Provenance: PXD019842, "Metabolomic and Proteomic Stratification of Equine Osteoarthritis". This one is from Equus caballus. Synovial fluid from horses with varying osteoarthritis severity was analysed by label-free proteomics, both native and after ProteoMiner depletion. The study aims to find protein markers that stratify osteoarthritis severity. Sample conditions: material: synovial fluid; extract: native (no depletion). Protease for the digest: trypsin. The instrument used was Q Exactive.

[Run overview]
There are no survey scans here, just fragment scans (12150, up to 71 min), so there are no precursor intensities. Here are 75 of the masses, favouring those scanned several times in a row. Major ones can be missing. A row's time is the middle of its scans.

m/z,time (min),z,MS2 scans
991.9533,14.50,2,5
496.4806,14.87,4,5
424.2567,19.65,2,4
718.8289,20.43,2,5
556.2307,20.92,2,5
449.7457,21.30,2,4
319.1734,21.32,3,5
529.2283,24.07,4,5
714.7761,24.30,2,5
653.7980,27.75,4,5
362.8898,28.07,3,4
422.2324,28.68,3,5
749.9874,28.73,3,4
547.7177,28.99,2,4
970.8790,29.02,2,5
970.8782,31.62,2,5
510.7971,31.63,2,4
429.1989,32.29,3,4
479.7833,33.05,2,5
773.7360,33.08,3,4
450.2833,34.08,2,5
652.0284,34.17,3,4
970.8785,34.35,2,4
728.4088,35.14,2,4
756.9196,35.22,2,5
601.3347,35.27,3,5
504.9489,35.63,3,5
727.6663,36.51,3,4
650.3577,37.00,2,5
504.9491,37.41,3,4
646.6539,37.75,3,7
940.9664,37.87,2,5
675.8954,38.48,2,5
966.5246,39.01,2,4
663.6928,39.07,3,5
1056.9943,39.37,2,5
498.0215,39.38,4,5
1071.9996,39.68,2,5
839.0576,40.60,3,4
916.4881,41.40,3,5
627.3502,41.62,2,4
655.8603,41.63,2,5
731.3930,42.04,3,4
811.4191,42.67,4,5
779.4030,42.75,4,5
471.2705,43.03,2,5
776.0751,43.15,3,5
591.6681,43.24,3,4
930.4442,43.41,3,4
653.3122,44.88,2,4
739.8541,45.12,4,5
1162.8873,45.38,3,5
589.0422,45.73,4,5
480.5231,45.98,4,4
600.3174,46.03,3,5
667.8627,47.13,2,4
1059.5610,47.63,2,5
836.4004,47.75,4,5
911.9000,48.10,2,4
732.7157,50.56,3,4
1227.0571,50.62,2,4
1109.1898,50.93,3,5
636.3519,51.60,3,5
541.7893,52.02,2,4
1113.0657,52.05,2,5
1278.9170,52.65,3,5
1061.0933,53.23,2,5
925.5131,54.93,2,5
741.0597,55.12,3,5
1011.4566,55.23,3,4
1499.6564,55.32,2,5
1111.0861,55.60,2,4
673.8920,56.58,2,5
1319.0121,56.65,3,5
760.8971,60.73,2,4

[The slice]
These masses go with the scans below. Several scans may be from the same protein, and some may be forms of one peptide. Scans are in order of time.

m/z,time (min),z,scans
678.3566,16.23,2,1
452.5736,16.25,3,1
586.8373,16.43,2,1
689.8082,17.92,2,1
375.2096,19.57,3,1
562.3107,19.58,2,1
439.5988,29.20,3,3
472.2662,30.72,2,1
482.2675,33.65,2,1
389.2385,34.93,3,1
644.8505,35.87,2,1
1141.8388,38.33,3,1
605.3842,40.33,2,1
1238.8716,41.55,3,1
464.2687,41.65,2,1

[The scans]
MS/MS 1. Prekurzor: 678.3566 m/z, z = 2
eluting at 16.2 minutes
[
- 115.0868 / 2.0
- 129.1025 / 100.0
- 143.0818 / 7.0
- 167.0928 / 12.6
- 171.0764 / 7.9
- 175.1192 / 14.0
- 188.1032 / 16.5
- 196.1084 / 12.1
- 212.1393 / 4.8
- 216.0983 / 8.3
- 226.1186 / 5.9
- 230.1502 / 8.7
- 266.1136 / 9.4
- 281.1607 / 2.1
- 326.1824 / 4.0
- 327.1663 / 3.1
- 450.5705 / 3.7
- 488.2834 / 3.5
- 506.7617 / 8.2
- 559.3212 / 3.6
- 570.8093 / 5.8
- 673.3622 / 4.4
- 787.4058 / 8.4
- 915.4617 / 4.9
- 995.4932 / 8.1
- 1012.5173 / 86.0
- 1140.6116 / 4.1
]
Fragment annotation:
- y1, 175.12
- y4, 488.28
- y5, 559.32
- y6, 673.36
- y7, 787.41
- y8, 915.46
- y9, 1012.52
- y9++, 506.76
- y10, 1140.61
- y10++, 570.81
- b2, 216.10
- y9-NH3, 995.49
- b3-H2O, 326.18
- b3-NH3, 327.17
- a2, 188.10
- AA-CO internal, 115.09
- AA internal, 143.08
- TK-H2O internal, 212.14
- PQ internal, 226.12
- TK internal, 230.15
Putative peptide: NTKPQNNAALER
Confidence: 0.99
Source protein: Chloride intracellular channel protein (CLIC5, A0A3Q2H2M2)

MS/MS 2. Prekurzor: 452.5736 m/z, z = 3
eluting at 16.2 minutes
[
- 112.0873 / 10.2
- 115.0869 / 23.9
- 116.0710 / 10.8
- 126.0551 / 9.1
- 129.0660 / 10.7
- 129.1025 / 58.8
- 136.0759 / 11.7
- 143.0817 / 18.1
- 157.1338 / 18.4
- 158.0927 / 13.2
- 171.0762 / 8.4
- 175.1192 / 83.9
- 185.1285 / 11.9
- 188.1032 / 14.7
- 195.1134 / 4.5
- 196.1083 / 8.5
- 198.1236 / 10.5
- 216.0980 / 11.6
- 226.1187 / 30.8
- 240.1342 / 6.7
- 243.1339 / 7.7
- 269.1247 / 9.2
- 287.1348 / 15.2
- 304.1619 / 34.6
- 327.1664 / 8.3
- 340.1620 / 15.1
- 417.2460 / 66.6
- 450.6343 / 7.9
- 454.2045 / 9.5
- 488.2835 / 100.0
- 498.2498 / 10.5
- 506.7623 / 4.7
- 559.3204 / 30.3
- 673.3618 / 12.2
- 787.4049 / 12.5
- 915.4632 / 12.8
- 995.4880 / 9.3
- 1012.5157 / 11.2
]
Same neutral mass as scan 1, at another charge and at about the same time. The peaks in common include that scan's y1, y4, y5, y6, y7, y8, y9 and y9++.
Fragment annotation:
- y1, 175.12
- y2, 304.16
- y3, 417.25
- y4, 488.28
- y5, 559.32
- y6, 673.36
- y7, 787.40
- y8, 915.46
- y9, 1012.52
- y9++, 506.76
- b2, 216.10
- y1-NH3, 158.09
- y2-NH3, 287.13
- y9-NH3, 995.49
- y9-NH3++, 498.25
- b3-NH3, 327.17
- a2, 188.10
- AA-CO internal, 115.09
- AA internal, 143.08
- AL-CO internal, 157.13
- AL internal, 185.13
- PQ-CO internal, 198.12
- PQ internal, 226.12
- LE internal, 243.13
- PQN internal, 340.16
- PQNN internal, 454.20
- immonium R-NH3, 112.09
Putative peptide: NTKPQNNAALER
Confidence: 0.99
Source protein: Chloride intracellular channel protein (CLIC5, A0A3Q2H2M2)

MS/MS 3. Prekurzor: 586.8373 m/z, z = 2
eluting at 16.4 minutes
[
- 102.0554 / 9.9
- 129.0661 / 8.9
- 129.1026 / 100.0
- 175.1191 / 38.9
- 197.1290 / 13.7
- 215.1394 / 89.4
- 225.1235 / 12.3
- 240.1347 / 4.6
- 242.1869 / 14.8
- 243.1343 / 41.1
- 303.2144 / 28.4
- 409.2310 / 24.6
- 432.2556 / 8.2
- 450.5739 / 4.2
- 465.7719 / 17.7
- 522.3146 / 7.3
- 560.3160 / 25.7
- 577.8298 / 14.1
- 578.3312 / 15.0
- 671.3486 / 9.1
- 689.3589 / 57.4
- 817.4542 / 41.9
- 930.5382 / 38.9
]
Fragment annotation:
- y1, 175.12
- y2, 303.21
- y3, 432.26
- y4, 560.32
- y5, 689.36
- y6, 817.45
- y6++, 409.23
- y7, 930.54
- y7++, 465.77
- y8++, 522.31
- b2, 243.13
- y5-H2O, 671.35
- b2-H2O, 225.12
- a1, 102.06
- a2, 215.14
- precursor-H2O++, 577.83
- LK internal, 242.19
- precursor-H2O++ 13C, 578.33
Putative peptide: EILKEQEKR
Confidence: 0.99
Source protein: protein deglycase (PARK7, F6WPB4)

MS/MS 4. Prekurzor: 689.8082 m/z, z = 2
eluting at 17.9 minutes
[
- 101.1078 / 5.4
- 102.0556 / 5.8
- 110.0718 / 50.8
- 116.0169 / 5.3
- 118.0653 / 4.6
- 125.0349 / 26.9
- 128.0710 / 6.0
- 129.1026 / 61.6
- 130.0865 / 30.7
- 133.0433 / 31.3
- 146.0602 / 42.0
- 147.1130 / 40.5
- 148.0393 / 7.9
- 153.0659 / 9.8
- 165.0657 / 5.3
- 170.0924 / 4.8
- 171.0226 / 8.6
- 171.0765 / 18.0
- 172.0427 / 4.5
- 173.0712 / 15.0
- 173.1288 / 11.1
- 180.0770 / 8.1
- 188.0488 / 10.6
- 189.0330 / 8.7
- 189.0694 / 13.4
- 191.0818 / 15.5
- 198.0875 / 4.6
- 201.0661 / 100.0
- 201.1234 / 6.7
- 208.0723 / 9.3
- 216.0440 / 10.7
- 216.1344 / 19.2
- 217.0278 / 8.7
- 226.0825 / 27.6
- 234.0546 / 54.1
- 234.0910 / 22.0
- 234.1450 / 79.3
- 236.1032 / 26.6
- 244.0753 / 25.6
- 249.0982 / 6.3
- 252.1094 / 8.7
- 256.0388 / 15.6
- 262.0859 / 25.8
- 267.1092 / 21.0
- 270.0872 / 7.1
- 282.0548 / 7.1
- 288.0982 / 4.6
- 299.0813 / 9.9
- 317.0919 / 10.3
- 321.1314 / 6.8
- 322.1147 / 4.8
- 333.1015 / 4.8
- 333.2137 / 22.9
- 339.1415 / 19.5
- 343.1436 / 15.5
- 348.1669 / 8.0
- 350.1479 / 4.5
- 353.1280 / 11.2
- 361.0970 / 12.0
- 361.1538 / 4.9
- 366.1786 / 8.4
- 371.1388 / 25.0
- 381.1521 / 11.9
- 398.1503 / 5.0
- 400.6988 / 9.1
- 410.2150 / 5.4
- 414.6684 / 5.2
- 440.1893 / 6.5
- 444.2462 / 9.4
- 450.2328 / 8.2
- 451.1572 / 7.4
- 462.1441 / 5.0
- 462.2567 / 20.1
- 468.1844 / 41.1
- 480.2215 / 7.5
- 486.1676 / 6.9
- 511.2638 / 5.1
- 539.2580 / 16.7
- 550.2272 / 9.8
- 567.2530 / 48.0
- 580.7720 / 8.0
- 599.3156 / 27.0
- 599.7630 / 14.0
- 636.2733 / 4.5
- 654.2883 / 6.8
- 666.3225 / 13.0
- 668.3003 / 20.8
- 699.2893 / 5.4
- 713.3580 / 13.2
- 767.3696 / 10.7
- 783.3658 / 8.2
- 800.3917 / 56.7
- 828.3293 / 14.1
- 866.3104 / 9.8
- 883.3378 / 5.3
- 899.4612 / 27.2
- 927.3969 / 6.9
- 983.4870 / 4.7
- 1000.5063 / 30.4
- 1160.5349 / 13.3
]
Fragment annotation: none made
Putative peptide: unassigned

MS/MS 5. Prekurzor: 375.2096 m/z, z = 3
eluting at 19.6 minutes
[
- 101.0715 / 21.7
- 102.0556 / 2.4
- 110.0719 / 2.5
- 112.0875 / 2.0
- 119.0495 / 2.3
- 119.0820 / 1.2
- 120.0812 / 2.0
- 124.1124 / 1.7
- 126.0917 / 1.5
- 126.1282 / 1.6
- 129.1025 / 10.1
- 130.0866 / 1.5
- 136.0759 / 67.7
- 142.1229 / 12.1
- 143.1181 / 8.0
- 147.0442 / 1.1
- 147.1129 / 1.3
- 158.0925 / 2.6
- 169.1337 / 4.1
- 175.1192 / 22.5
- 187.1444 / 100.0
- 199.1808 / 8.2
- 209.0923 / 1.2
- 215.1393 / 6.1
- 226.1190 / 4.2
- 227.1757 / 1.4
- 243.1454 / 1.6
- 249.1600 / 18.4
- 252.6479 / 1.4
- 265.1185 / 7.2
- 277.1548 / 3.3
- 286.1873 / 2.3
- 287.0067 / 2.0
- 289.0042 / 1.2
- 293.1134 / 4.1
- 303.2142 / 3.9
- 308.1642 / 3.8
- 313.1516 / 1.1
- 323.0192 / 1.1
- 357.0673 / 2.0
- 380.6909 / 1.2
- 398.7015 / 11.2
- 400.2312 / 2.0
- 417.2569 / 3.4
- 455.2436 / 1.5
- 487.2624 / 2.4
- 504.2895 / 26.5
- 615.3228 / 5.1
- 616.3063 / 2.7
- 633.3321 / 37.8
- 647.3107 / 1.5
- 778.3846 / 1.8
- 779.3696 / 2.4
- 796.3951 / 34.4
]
Fragment annotation:
- y1, 175.12
- y2, 303.21
- y3, 417.26
- y4, 504.29
- y4++, 252.65
- y5, 633.33
- y6, 796.40
- y6++, 398.70
- y7++, 455.24
- b2, 215.14
- y1-NH3, 158.09
- y2-NH3, 286.19
- y3-NH3, 400.23
- y4-NH3, 487.26
- y5-H2O, 615.32
- y5-NH3, 616.31
- y5-H2O++, 308.16
- y6-H2O, 778.38
- y6-NH3, 779.37
- a2, 187.14
- LI-CO internal, 199.18
- LI internal, 227.18
- NK internal, 243.15
- IY-CO internal, 249.16
- YE-CO internal, 265.12
- IY internal, 277.15
- YE internal, 293.11
- immonium E, 102.06
- immonium R-NH3, 112.09
- immonium Y, 136.08
Putative peptide: TLIYESNKR
Confidence: 0.99
Source protein: Immmunoglobulin lambda light chain variable region (IGL, A0A0A1E422)

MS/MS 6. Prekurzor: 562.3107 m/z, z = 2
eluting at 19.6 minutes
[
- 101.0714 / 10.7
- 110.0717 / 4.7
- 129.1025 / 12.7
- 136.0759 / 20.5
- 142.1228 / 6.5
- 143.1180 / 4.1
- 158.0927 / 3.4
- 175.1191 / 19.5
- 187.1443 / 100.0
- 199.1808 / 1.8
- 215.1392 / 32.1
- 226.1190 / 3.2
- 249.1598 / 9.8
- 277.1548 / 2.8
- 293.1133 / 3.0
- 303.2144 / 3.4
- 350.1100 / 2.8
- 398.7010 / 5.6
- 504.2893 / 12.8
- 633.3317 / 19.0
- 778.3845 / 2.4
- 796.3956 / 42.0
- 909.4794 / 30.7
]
Same neutral mass as scan 5, at another charge and at about the same time. The peaks in common include scan 5's b2, y1, y2, y4, y5, y6 and y6++.
Fragment annotation:
- y1, 175.12
- y2, 303.21
- y4, 504.29
- y5, 633.33
- y6, 796.40
- y6++, 398.70
- y7, 909.48
- b2, 215.14
- y1-NH3, 158.09
- y6-H2O, 778.38
- a2, 187.14
- IY-CO internal, 249.16
- IY internal, 277.15
- YE internal, 293.11
- immonium Y, 136.08
Putative peptide: TLIYESNKR
Confidence: 0.98
Source protein: Immmunoglobulin lambda light chain variable region (IGL, A0A0A1E422)

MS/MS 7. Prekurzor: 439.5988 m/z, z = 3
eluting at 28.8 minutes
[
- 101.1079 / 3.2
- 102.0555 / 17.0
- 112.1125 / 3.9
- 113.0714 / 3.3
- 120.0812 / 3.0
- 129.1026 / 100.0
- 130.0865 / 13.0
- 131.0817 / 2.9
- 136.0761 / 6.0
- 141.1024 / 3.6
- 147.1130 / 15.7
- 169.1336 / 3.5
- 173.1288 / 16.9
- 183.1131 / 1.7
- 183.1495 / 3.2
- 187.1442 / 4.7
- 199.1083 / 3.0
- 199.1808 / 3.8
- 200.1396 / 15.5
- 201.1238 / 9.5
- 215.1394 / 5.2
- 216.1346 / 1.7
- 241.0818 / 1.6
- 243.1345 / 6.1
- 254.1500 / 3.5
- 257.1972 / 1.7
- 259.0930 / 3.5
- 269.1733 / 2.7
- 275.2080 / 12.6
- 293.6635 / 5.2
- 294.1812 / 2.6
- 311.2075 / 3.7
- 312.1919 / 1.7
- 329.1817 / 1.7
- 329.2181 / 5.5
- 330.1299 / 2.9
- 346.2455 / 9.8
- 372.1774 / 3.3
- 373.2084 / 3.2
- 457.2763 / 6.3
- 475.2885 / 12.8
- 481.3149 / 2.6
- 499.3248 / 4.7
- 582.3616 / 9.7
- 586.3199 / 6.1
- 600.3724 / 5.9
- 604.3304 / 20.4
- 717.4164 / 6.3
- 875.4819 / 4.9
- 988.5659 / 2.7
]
Fragment annotation:
- y1, 147.11
- y2, 275.21
- y3, 346.25
- y4, 475.29
- y5, 604.33
- y6, 717.42
- y8, 875.48
- y9, 988.57
- b2, 216.13
- b3, 329.22
- b5, 499.32
- b6, 600.37
- y1-H2O, 129.10
- y1-NH3, 130.09
- y2-H2O, 257.20
- y4-H2O, 457.28
- y5-H2O, 586.32
- y5-H2O++, 293.66
- b2-NH3, 199.11
- b3-H2O, 311.21
- b3-NH3, 312.19
- b5-H2O, 481.31
- b6-H2O, 582.36
- a1, 101.11
- EAK internal, 329.18
- EEA internal, 330.13
- LEE internal, 372.18
- immonium E, 102.06
Putative peptide: KSLLGTLEEAKK
Confidence: 0.99
Source protein: Clusterin (CLU, Q29482)

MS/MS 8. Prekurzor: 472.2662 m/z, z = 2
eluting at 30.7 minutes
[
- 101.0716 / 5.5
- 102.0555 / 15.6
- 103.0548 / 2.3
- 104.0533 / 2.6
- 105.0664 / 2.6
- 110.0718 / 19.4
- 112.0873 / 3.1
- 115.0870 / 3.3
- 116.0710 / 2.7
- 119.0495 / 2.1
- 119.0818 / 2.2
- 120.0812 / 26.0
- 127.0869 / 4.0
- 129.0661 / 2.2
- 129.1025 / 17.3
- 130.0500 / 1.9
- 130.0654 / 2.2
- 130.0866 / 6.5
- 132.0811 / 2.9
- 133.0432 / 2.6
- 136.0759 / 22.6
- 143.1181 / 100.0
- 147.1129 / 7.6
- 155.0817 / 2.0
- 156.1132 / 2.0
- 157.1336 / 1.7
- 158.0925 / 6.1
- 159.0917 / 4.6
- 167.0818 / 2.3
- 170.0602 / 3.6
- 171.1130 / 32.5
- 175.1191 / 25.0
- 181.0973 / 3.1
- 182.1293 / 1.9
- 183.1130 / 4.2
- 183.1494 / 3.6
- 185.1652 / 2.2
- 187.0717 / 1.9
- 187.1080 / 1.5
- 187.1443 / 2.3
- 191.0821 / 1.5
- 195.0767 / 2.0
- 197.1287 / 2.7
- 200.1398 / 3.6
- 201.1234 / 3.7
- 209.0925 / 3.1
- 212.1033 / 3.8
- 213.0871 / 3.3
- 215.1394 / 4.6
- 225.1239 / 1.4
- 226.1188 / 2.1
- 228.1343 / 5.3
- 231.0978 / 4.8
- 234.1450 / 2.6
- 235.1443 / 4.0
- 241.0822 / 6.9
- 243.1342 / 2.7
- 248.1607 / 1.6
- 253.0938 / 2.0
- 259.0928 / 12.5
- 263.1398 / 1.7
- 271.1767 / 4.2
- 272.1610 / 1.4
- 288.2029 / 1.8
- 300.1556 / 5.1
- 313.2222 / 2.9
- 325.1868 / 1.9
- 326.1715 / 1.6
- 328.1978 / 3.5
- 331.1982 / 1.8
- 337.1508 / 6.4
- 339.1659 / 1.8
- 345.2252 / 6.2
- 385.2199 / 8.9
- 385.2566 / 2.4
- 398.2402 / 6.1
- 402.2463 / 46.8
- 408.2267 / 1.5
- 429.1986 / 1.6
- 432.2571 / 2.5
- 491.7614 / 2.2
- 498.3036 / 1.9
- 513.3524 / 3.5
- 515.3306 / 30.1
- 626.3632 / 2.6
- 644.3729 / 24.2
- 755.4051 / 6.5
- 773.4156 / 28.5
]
Fragment annotation:
- y1, 175.12
- y3, 402.25
- y4, 515.33
- y5, 644.37
- y6, 773.42
- b1, 171.11
- b2, 300.16
- b3, 429.20
- y1-NH3, 158.09
- y3-NH3, 385.22
- y4-NH3, 498.30
- y5-H2O, 626.36
- y6-H2O, 755.41
- a1, 143.12
- a2, 272.16
- LN-CO internal, 200.14
- EI-CO internal, 215.14
- EI-H2O internal, 225.12
- LN internal, 228.13
- EE-CO internal, 231.10
- EE-H2O internal, 241.08
- EI internal, 243.13
- EE internal, 259.09
- immonium E, 102.06
- immonium R-NH3, 112.09
Putative peptide: [Acetyl]-KEEILNR
Confidence: 0.70
Not ruled out: K[Acetyl]EEILNR [0.15]; [Acetyl]-KEEINLR [0.10]
Source protein: Mitochondrial tRNA methylthiotransferase CDK5RAP1 (SNTA1, F6R033)

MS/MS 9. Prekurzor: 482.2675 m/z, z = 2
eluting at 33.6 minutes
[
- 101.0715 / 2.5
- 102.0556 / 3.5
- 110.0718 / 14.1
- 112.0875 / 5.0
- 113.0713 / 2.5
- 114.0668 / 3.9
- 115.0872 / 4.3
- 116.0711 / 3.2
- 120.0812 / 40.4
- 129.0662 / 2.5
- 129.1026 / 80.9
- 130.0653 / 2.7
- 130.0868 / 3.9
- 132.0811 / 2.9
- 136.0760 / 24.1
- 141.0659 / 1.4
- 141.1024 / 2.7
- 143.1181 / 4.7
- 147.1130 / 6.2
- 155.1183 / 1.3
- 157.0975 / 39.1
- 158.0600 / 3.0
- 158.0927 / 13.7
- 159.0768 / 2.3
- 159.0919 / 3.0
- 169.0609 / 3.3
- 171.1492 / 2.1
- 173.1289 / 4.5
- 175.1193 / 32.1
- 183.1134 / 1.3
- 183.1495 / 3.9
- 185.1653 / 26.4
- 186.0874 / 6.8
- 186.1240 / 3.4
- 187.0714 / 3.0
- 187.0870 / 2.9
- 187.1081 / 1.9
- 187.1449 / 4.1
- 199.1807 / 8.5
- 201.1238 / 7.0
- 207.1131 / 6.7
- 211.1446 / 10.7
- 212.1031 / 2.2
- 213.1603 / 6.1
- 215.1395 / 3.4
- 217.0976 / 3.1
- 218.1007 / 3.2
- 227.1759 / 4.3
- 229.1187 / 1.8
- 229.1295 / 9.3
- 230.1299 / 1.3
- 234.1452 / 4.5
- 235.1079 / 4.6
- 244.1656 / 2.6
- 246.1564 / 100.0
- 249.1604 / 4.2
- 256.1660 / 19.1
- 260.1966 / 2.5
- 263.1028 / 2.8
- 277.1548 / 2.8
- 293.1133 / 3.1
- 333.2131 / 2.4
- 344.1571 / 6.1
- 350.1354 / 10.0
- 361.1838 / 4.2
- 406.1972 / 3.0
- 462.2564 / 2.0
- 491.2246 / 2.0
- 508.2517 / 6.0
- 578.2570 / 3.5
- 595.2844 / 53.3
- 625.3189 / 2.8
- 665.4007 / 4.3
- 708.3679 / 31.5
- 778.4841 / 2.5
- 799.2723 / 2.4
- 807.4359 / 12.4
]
Fragment annotation:
- y1, 175.12
- y2, 246.16
- y3, 361.18
- y4, 508.25
- y5, 595.28
- y6, 708.37
- y7, 807.44
- b2, 157.10
- b3, 256.17
- y1-NH3, 158.09
- y2-NH3, 229.13
- y3-NH3, 344.16
- y4-NH3, 491.22
- y5-NH3, 578.26
- a2, 129.10
- DA-CO internal, 159.08
- IS-CO internal, 173.13
- IS-H2O internal, 183.11
- VI-CO internal, 185.17
- DA internal, 187.07
- IS internal, 201.12
- SF-CO internal, 207.11
- VI internal, 213.16
- SF-H2O internal, 217.10
- SF internal, 235.11
- FD internal, 263.10
- SFD internal, 350.14
- immonium R-NH3, 112.09
- immonium F, 120.08
Putative peptide: GVVISFDAR
Confidence: 0.99
Source protein: Phosphoglucomutase 2 (PGM2, A0A3Q2GWI8)

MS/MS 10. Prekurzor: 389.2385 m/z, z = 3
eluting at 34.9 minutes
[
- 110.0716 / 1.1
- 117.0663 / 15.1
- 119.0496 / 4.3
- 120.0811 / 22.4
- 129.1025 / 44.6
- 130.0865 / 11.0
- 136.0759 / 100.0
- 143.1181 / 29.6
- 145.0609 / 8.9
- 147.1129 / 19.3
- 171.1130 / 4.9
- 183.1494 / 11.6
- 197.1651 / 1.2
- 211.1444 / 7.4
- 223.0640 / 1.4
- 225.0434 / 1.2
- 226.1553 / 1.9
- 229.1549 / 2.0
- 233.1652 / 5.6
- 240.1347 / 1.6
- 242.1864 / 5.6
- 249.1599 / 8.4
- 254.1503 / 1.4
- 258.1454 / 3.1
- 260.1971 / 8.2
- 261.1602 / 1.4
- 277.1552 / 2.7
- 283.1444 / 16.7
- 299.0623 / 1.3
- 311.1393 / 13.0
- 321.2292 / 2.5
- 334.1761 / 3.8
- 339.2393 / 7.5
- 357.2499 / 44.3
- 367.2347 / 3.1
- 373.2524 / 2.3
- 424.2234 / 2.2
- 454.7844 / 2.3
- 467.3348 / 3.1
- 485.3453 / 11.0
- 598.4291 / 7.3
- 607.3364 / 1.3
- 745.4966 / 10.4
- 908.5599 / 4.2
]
Fragment annotation:
- y1, 147.11
- y2, 260.20
- y3, 357.25
- y4, 485.35
- y5, 598.43
- y6, 745.50
- y6++, 373.25
- y7, 908.56
- y7++, 454.78
- b2, 145.06
- b3, 258.15
- y1-H2O, 129.10
- y1-NH3, 130.09
- y2-H2O, 242.19
- y3-H2O, 339.24
- y4-H2O, 467.33
- b3-H2O, 240.13
- a2, 117.07
- GL-CO internal, 143.12
- GL internal, 171.11
- PL-CO internal, 183.15
- PL internal, 211.14
- KP internal, 226.16
- FI-CO internal, 233.17
- LY-CO internal, 249.16
- FI internal, 261.16
- LY internal, 277.16
- YF-CO internal, 283.14
- YF internal, 311.14
- GLY internal, 334.18
- LYF internal, 424.22
- immonium F, 120.08
- immonium Y, 136.08
Putative peptide: SGLYFIKPLK
Confidence: 0.99
Source protein: Fibrinogen gamma chain (FGG, F6W2Y1)

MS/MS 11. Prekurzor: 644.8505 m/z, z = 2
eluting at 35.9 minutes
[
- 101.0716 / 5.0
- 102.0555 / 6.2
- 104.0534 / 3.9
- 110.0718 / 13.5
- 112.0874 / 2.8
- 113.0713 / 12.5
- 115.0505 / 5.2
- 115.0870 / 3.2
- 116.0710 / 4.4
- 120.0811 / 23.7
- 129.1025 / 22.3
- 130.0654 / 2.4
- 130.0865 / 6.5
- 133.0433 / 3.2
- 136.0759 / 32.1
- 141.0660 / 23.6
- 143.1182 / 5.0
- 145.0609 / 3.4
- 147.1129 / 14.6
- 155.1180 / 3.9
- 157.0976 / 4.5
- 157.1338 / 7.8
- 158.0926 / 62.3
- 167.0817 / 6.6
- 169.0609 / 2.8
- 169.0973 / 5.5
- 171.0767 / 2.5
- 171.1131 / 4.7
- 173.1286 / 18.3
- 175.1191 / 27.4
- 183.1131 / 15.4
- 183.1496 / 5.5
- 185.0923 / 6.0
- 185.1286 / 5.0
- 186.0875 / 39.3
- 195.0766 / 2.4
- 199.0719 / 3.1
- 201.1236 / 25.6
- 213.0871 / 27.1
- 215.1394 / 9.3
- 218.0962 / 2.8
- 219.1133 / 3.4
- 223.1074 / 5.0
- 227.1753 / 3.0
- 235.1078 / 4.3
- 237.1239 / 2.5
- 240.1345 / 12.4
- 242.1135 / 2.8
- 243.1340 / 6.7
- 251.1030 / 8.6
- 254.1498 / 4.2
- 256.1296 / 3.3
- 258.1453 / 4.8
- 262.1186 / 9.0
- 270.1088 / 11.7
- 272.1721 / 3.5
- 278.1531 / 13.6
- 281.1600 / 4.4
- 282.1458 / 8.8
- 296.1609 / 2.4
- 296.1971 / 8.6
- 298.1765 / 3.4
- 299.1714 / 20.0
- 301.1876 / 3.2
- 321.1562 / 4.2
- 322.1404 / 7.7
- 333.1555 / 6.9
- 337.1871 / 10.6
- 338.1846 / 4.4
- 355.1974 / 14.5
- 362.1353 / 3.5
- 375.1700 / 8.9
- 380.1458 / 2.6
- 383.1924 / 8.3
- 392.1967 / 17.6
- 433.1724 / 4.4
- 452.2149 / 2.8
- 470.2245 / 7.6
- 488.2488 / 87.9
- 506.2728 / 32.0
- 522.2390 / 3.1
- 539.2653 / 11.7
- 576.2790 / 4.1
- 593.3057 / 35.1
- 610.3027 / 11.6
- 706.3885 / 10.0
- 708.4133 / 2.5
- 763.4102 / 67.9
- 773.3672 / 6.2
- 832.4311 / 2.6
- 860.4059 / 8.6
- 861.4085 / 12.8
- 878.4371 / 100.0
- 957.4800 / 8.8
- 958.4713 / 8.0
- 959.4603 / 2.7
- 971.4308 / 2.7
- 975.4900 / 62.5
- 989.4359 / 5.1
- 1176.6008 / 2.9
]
Fragment annotation: none made
Putative peptide: no peptide assigned

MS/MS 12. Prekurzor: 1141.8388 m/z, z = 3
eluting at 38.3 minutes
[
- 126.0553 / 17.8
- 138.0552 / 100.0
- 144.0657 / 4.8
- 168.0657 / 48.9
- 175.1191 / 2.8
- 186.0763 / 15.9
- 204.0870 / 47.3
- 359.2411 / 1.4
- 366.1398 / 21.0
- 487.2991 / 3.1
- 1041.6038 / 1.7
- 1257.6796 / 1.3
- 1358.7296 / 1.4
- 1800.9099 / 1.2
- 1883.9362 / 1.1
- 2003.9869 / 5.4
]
Fragment annotation:
- y1, 175.12
- y3, 359.24
- y4, 487.30
- y9, 1041.60
- y11, 1257.68
- y12, 1358.73
- ox HexNAc fragment, 138.06
- ox HexNAc fragment, 144.07
- ox HexNAc-2H2O, 168.07
- ox HexNAc-H2O, 186.08
- ox HexNAc, 204.09
- ox HexHexNAc, 366.14
- Y0, 1800.91
- Y1, 2003.99
Putative peptide: AEN[Glycan:HexNAc4Hex5]QTSEAEQLIQAIR
Confidence: 0.90
Source protein: Fibrinogen gamma chain (FGG, F6W2Y1)

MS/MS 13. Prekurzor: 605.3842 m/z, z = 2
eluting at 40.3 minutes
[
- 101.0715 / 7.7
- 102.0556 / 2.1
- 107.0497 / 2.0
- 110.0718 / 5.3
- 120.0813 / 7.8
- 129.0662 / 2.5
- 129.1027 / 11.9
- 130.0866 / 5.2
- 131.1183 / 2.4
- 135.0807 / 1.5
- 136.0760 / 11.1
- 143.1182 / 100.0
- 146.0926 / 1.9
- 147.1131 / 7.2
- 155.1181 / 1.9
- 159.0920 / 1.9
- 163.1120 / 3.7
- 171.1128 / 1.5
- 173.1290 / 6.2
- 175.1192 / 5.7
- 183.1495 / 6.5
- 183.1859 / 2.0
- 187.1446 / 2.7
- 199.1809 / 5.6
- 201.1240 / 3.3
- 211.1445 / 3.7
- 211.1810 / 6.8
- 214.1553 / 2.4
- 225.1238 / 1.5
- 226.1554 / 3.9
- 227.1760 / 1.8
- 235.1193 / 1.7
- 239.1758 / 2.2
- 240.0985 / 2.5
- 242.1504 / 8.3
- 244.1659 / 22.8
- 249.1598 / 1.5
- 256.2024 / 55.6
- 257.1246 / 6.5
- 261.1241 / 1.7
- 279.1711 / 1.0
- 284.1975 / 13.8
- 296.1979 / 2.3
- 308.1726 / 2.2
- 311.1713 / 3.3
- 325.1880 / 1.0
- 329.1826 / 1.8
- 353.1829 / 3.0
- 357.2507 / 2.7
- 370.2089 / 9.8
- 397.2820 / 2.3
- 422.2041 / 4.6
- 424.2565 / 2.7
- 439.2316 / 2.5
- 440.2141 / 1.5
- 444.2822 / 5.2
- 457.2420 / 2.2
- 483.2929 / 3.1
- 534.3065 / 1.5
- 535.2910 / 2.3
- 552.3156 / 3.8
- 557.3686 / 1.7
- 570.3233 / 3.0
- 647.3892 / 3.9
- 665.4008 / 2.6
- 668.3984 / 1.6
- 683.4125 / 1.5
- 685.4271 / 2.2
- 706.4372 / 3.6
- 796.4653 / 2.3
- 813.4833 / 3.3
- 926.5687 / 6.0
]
Fragment annotation:
- y1, 147.11
- y2, 244.17
- y3, 357.25
- y4, 444.28
- y5, 557.37
- y6, 685.43
- y7, 813.48
- y8, 926.57
- b1, 171.11
- b2, 284.20
- b3, 397.28
- y1-H2O, 129.10
- y1-NH3, 130.09
- y2-H2O, 226.16
- y6-NH3, 668.40
- y7-NH3, 796.47
- a1, 143.12
- a2, 256.20
- IS-CO internal, 173.13
- LP-CO internal, 183.15
- LL-CO internal, 199.18
- IS internal, 201.12
- LP internal, 211.14
- LQ-CO internal, 214.16
- LL internal, 227.18
- LQ internal, 242.15
- QQ internal, 257.12
- QIS-H2O internal, 311.17
- QIS internal, 329.18
- LQQ internal, 370.21
- QQIS internal, 457.24
- LLQQ internal, 483.29
- immonium Q, 101.07
Putative peptide: [Carbamidomethyl]-LLLQQISLPK
Confidence: 0.90
Source protein: Alpha-2-macroglobulin (A2M, F6RI47)

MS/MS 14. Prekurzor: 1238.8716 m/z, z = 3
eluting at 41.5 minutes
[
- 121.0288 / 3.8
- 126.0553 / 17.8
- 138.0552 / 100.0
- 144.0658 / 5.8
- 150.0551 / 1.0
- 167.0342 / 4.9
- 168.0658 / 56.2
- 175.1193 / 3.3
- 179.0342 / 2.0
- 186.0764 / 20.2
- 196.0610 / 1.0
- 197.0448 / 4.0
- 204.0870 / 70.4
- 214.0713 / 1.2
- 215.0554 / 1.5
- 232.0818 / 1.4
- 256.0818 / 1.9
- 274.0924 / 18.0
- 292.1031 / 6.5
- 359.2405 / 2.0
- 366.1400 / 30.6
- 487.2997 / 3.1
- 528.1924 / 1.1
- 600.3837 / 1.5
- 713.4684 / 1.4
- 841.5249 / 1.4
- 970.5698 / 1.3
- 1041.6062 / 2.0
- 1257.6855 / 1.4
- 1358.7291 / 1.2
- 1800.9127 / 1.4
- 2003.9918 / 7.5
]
Fragment annotation:
- y1, 175.12
- y3, 359.24
- y4, 487.30
- y5, 600.38
- y6, 713.47
- y7, 841.52
- y8, 970.57
- y9, 1041.61
- y11, 1257.69
- y12, 1358.73
- ox HexNAc fragment, 138.06
- ox HexNAc fragment, 144.07
- ox HexNAc-2H2O, 168.07
- ox HexNAc-H2O, 186.08
- ox HexNAc, 204.09
- ox NeuAc-H2O, 274.09
- ox NeuAc, 292.10
- ox HexHexNAc, 366.14
- ox Hex2HexNAc, 528.19
- Y0, 1800.91
- Y1, 2003.99
Putative peptide: AEN[Glycan:HexNAc4Hex5NeuAc1]QTSEAEQLIQAIR
Confidence: 0.90
Source protein: Fibrinogen gamma chain (FGG, F6W2Y1)

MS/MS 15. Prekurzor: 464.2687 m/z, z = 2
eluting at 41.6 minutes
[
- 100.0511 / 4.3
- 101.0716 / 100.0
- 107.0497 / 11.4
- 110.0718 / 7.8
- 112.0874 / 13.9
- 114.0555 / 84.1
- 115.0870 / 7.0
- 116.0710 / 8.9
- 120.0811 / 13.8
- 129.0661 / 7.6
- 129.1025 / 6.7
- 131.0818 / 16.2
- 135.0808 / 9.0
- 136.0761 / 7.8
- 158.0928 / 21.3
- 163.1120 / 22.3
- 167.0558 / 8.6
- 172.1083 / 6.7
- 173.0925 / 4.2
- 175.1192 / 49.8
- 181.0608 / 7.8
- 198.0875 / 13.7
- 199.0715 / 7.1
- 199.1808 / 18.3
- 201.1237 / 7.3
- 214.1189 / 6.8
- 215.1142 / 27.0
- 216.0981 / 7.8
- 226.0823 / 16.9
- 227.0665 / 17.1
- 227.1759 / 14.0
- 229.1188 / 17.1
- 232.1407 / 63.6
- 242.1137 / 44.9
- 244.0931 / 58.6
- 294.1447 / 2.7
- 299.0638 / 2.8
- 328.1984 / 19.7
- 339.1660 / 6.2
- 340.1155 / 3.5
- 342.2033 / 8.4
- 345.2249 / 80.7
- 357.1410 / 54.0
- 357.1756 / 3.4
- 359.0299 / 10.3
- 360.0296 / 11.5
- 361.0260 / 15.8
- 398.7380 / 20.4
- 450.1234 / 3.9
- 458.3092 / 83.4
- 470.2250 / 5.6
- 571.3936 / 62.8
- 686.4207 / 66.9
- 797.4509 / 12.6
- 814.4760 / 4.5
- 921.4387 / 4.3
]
Fragment annotation:
- y1, 175.12
- y2, 232.14
- y3, 345.22
- y4, 458.31
- y5, 571.39
- y6, 686.42
- y7, 814.48
- b1, 114.06
- b2, 242.11
- b3, 357.14
- b4, 470.23
- y1-NH3, 158.09
- y2-NH3, 215.11
- y3-NH3, 328.20
- y7-NH3, 797.45
- y7-H2O++, 398.74
- b3-NH3, 340.12
- a2, 214.12
- LI-CO internal, 199.18
- DL-CO internal, 201.12
- QD-CO internal, 216.10
- LI internal, 227.18
- DL internal, 229.12
- QD internal, 244.09
- DLI internal, 342.20
- QDL internal, 357.18
- immonium Q, 101.07
- immonium R-NH3, 112.09
Putative peptide: [Acetyl]-AQDLILGR
Confidence: 0.99
Source protein: Protein-glutamine gamma-glutamyltransferase 2 (TGM2, A0A9L0SSX2)

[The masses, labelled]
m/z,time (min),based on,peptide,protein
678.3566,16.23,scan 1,NTKPQNNAALER,CLIC5
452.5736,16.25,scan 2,NTKPQNNAALER,CLIC5
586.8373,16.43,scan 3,EILKEQEKR,PARK7
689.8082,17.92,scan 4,unlabelled,-
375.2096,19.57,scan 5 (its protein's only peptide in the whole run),TLIYESNKR,IGL (rests on one peptide)
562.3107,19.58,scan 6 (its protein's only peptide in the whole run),TLIYESNKR,IGL (rests on one peptide)
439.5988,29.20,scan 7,KSLLGTLEEAKK,CLU
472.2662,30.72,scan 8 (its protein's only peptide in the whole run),[Acetyl]-KEEILNR (site uncertain),SNTA1 (rests on one peptide)
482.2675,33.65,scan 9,GVVISFDAR,PGM2
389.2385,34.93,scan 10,SGLYFIKPLK,FGG
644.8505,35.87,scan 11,unlabelled,-
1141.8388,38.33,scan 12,AEN[Glycan:HexNAc4Hex5]QTSEAEQLIQAIR,FGG
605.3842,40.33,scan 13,[Carbamidomethyl]-LLLQQISLPK,A2M
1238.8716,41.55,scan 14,AEN[Glycan:HexNAc4Hex5NeuAc1]QTSEAEQLIQAIR,FGG
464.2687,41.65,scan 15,[Acetyl]-AQDLILGR,TGM2

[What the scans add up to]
- Scans 10, 12 and 14: 2 peptides of Fibrinogen gamma chain (FGG, F6W2Y1). These scans cover residues 76-91 and 197-206 of its 444 residues.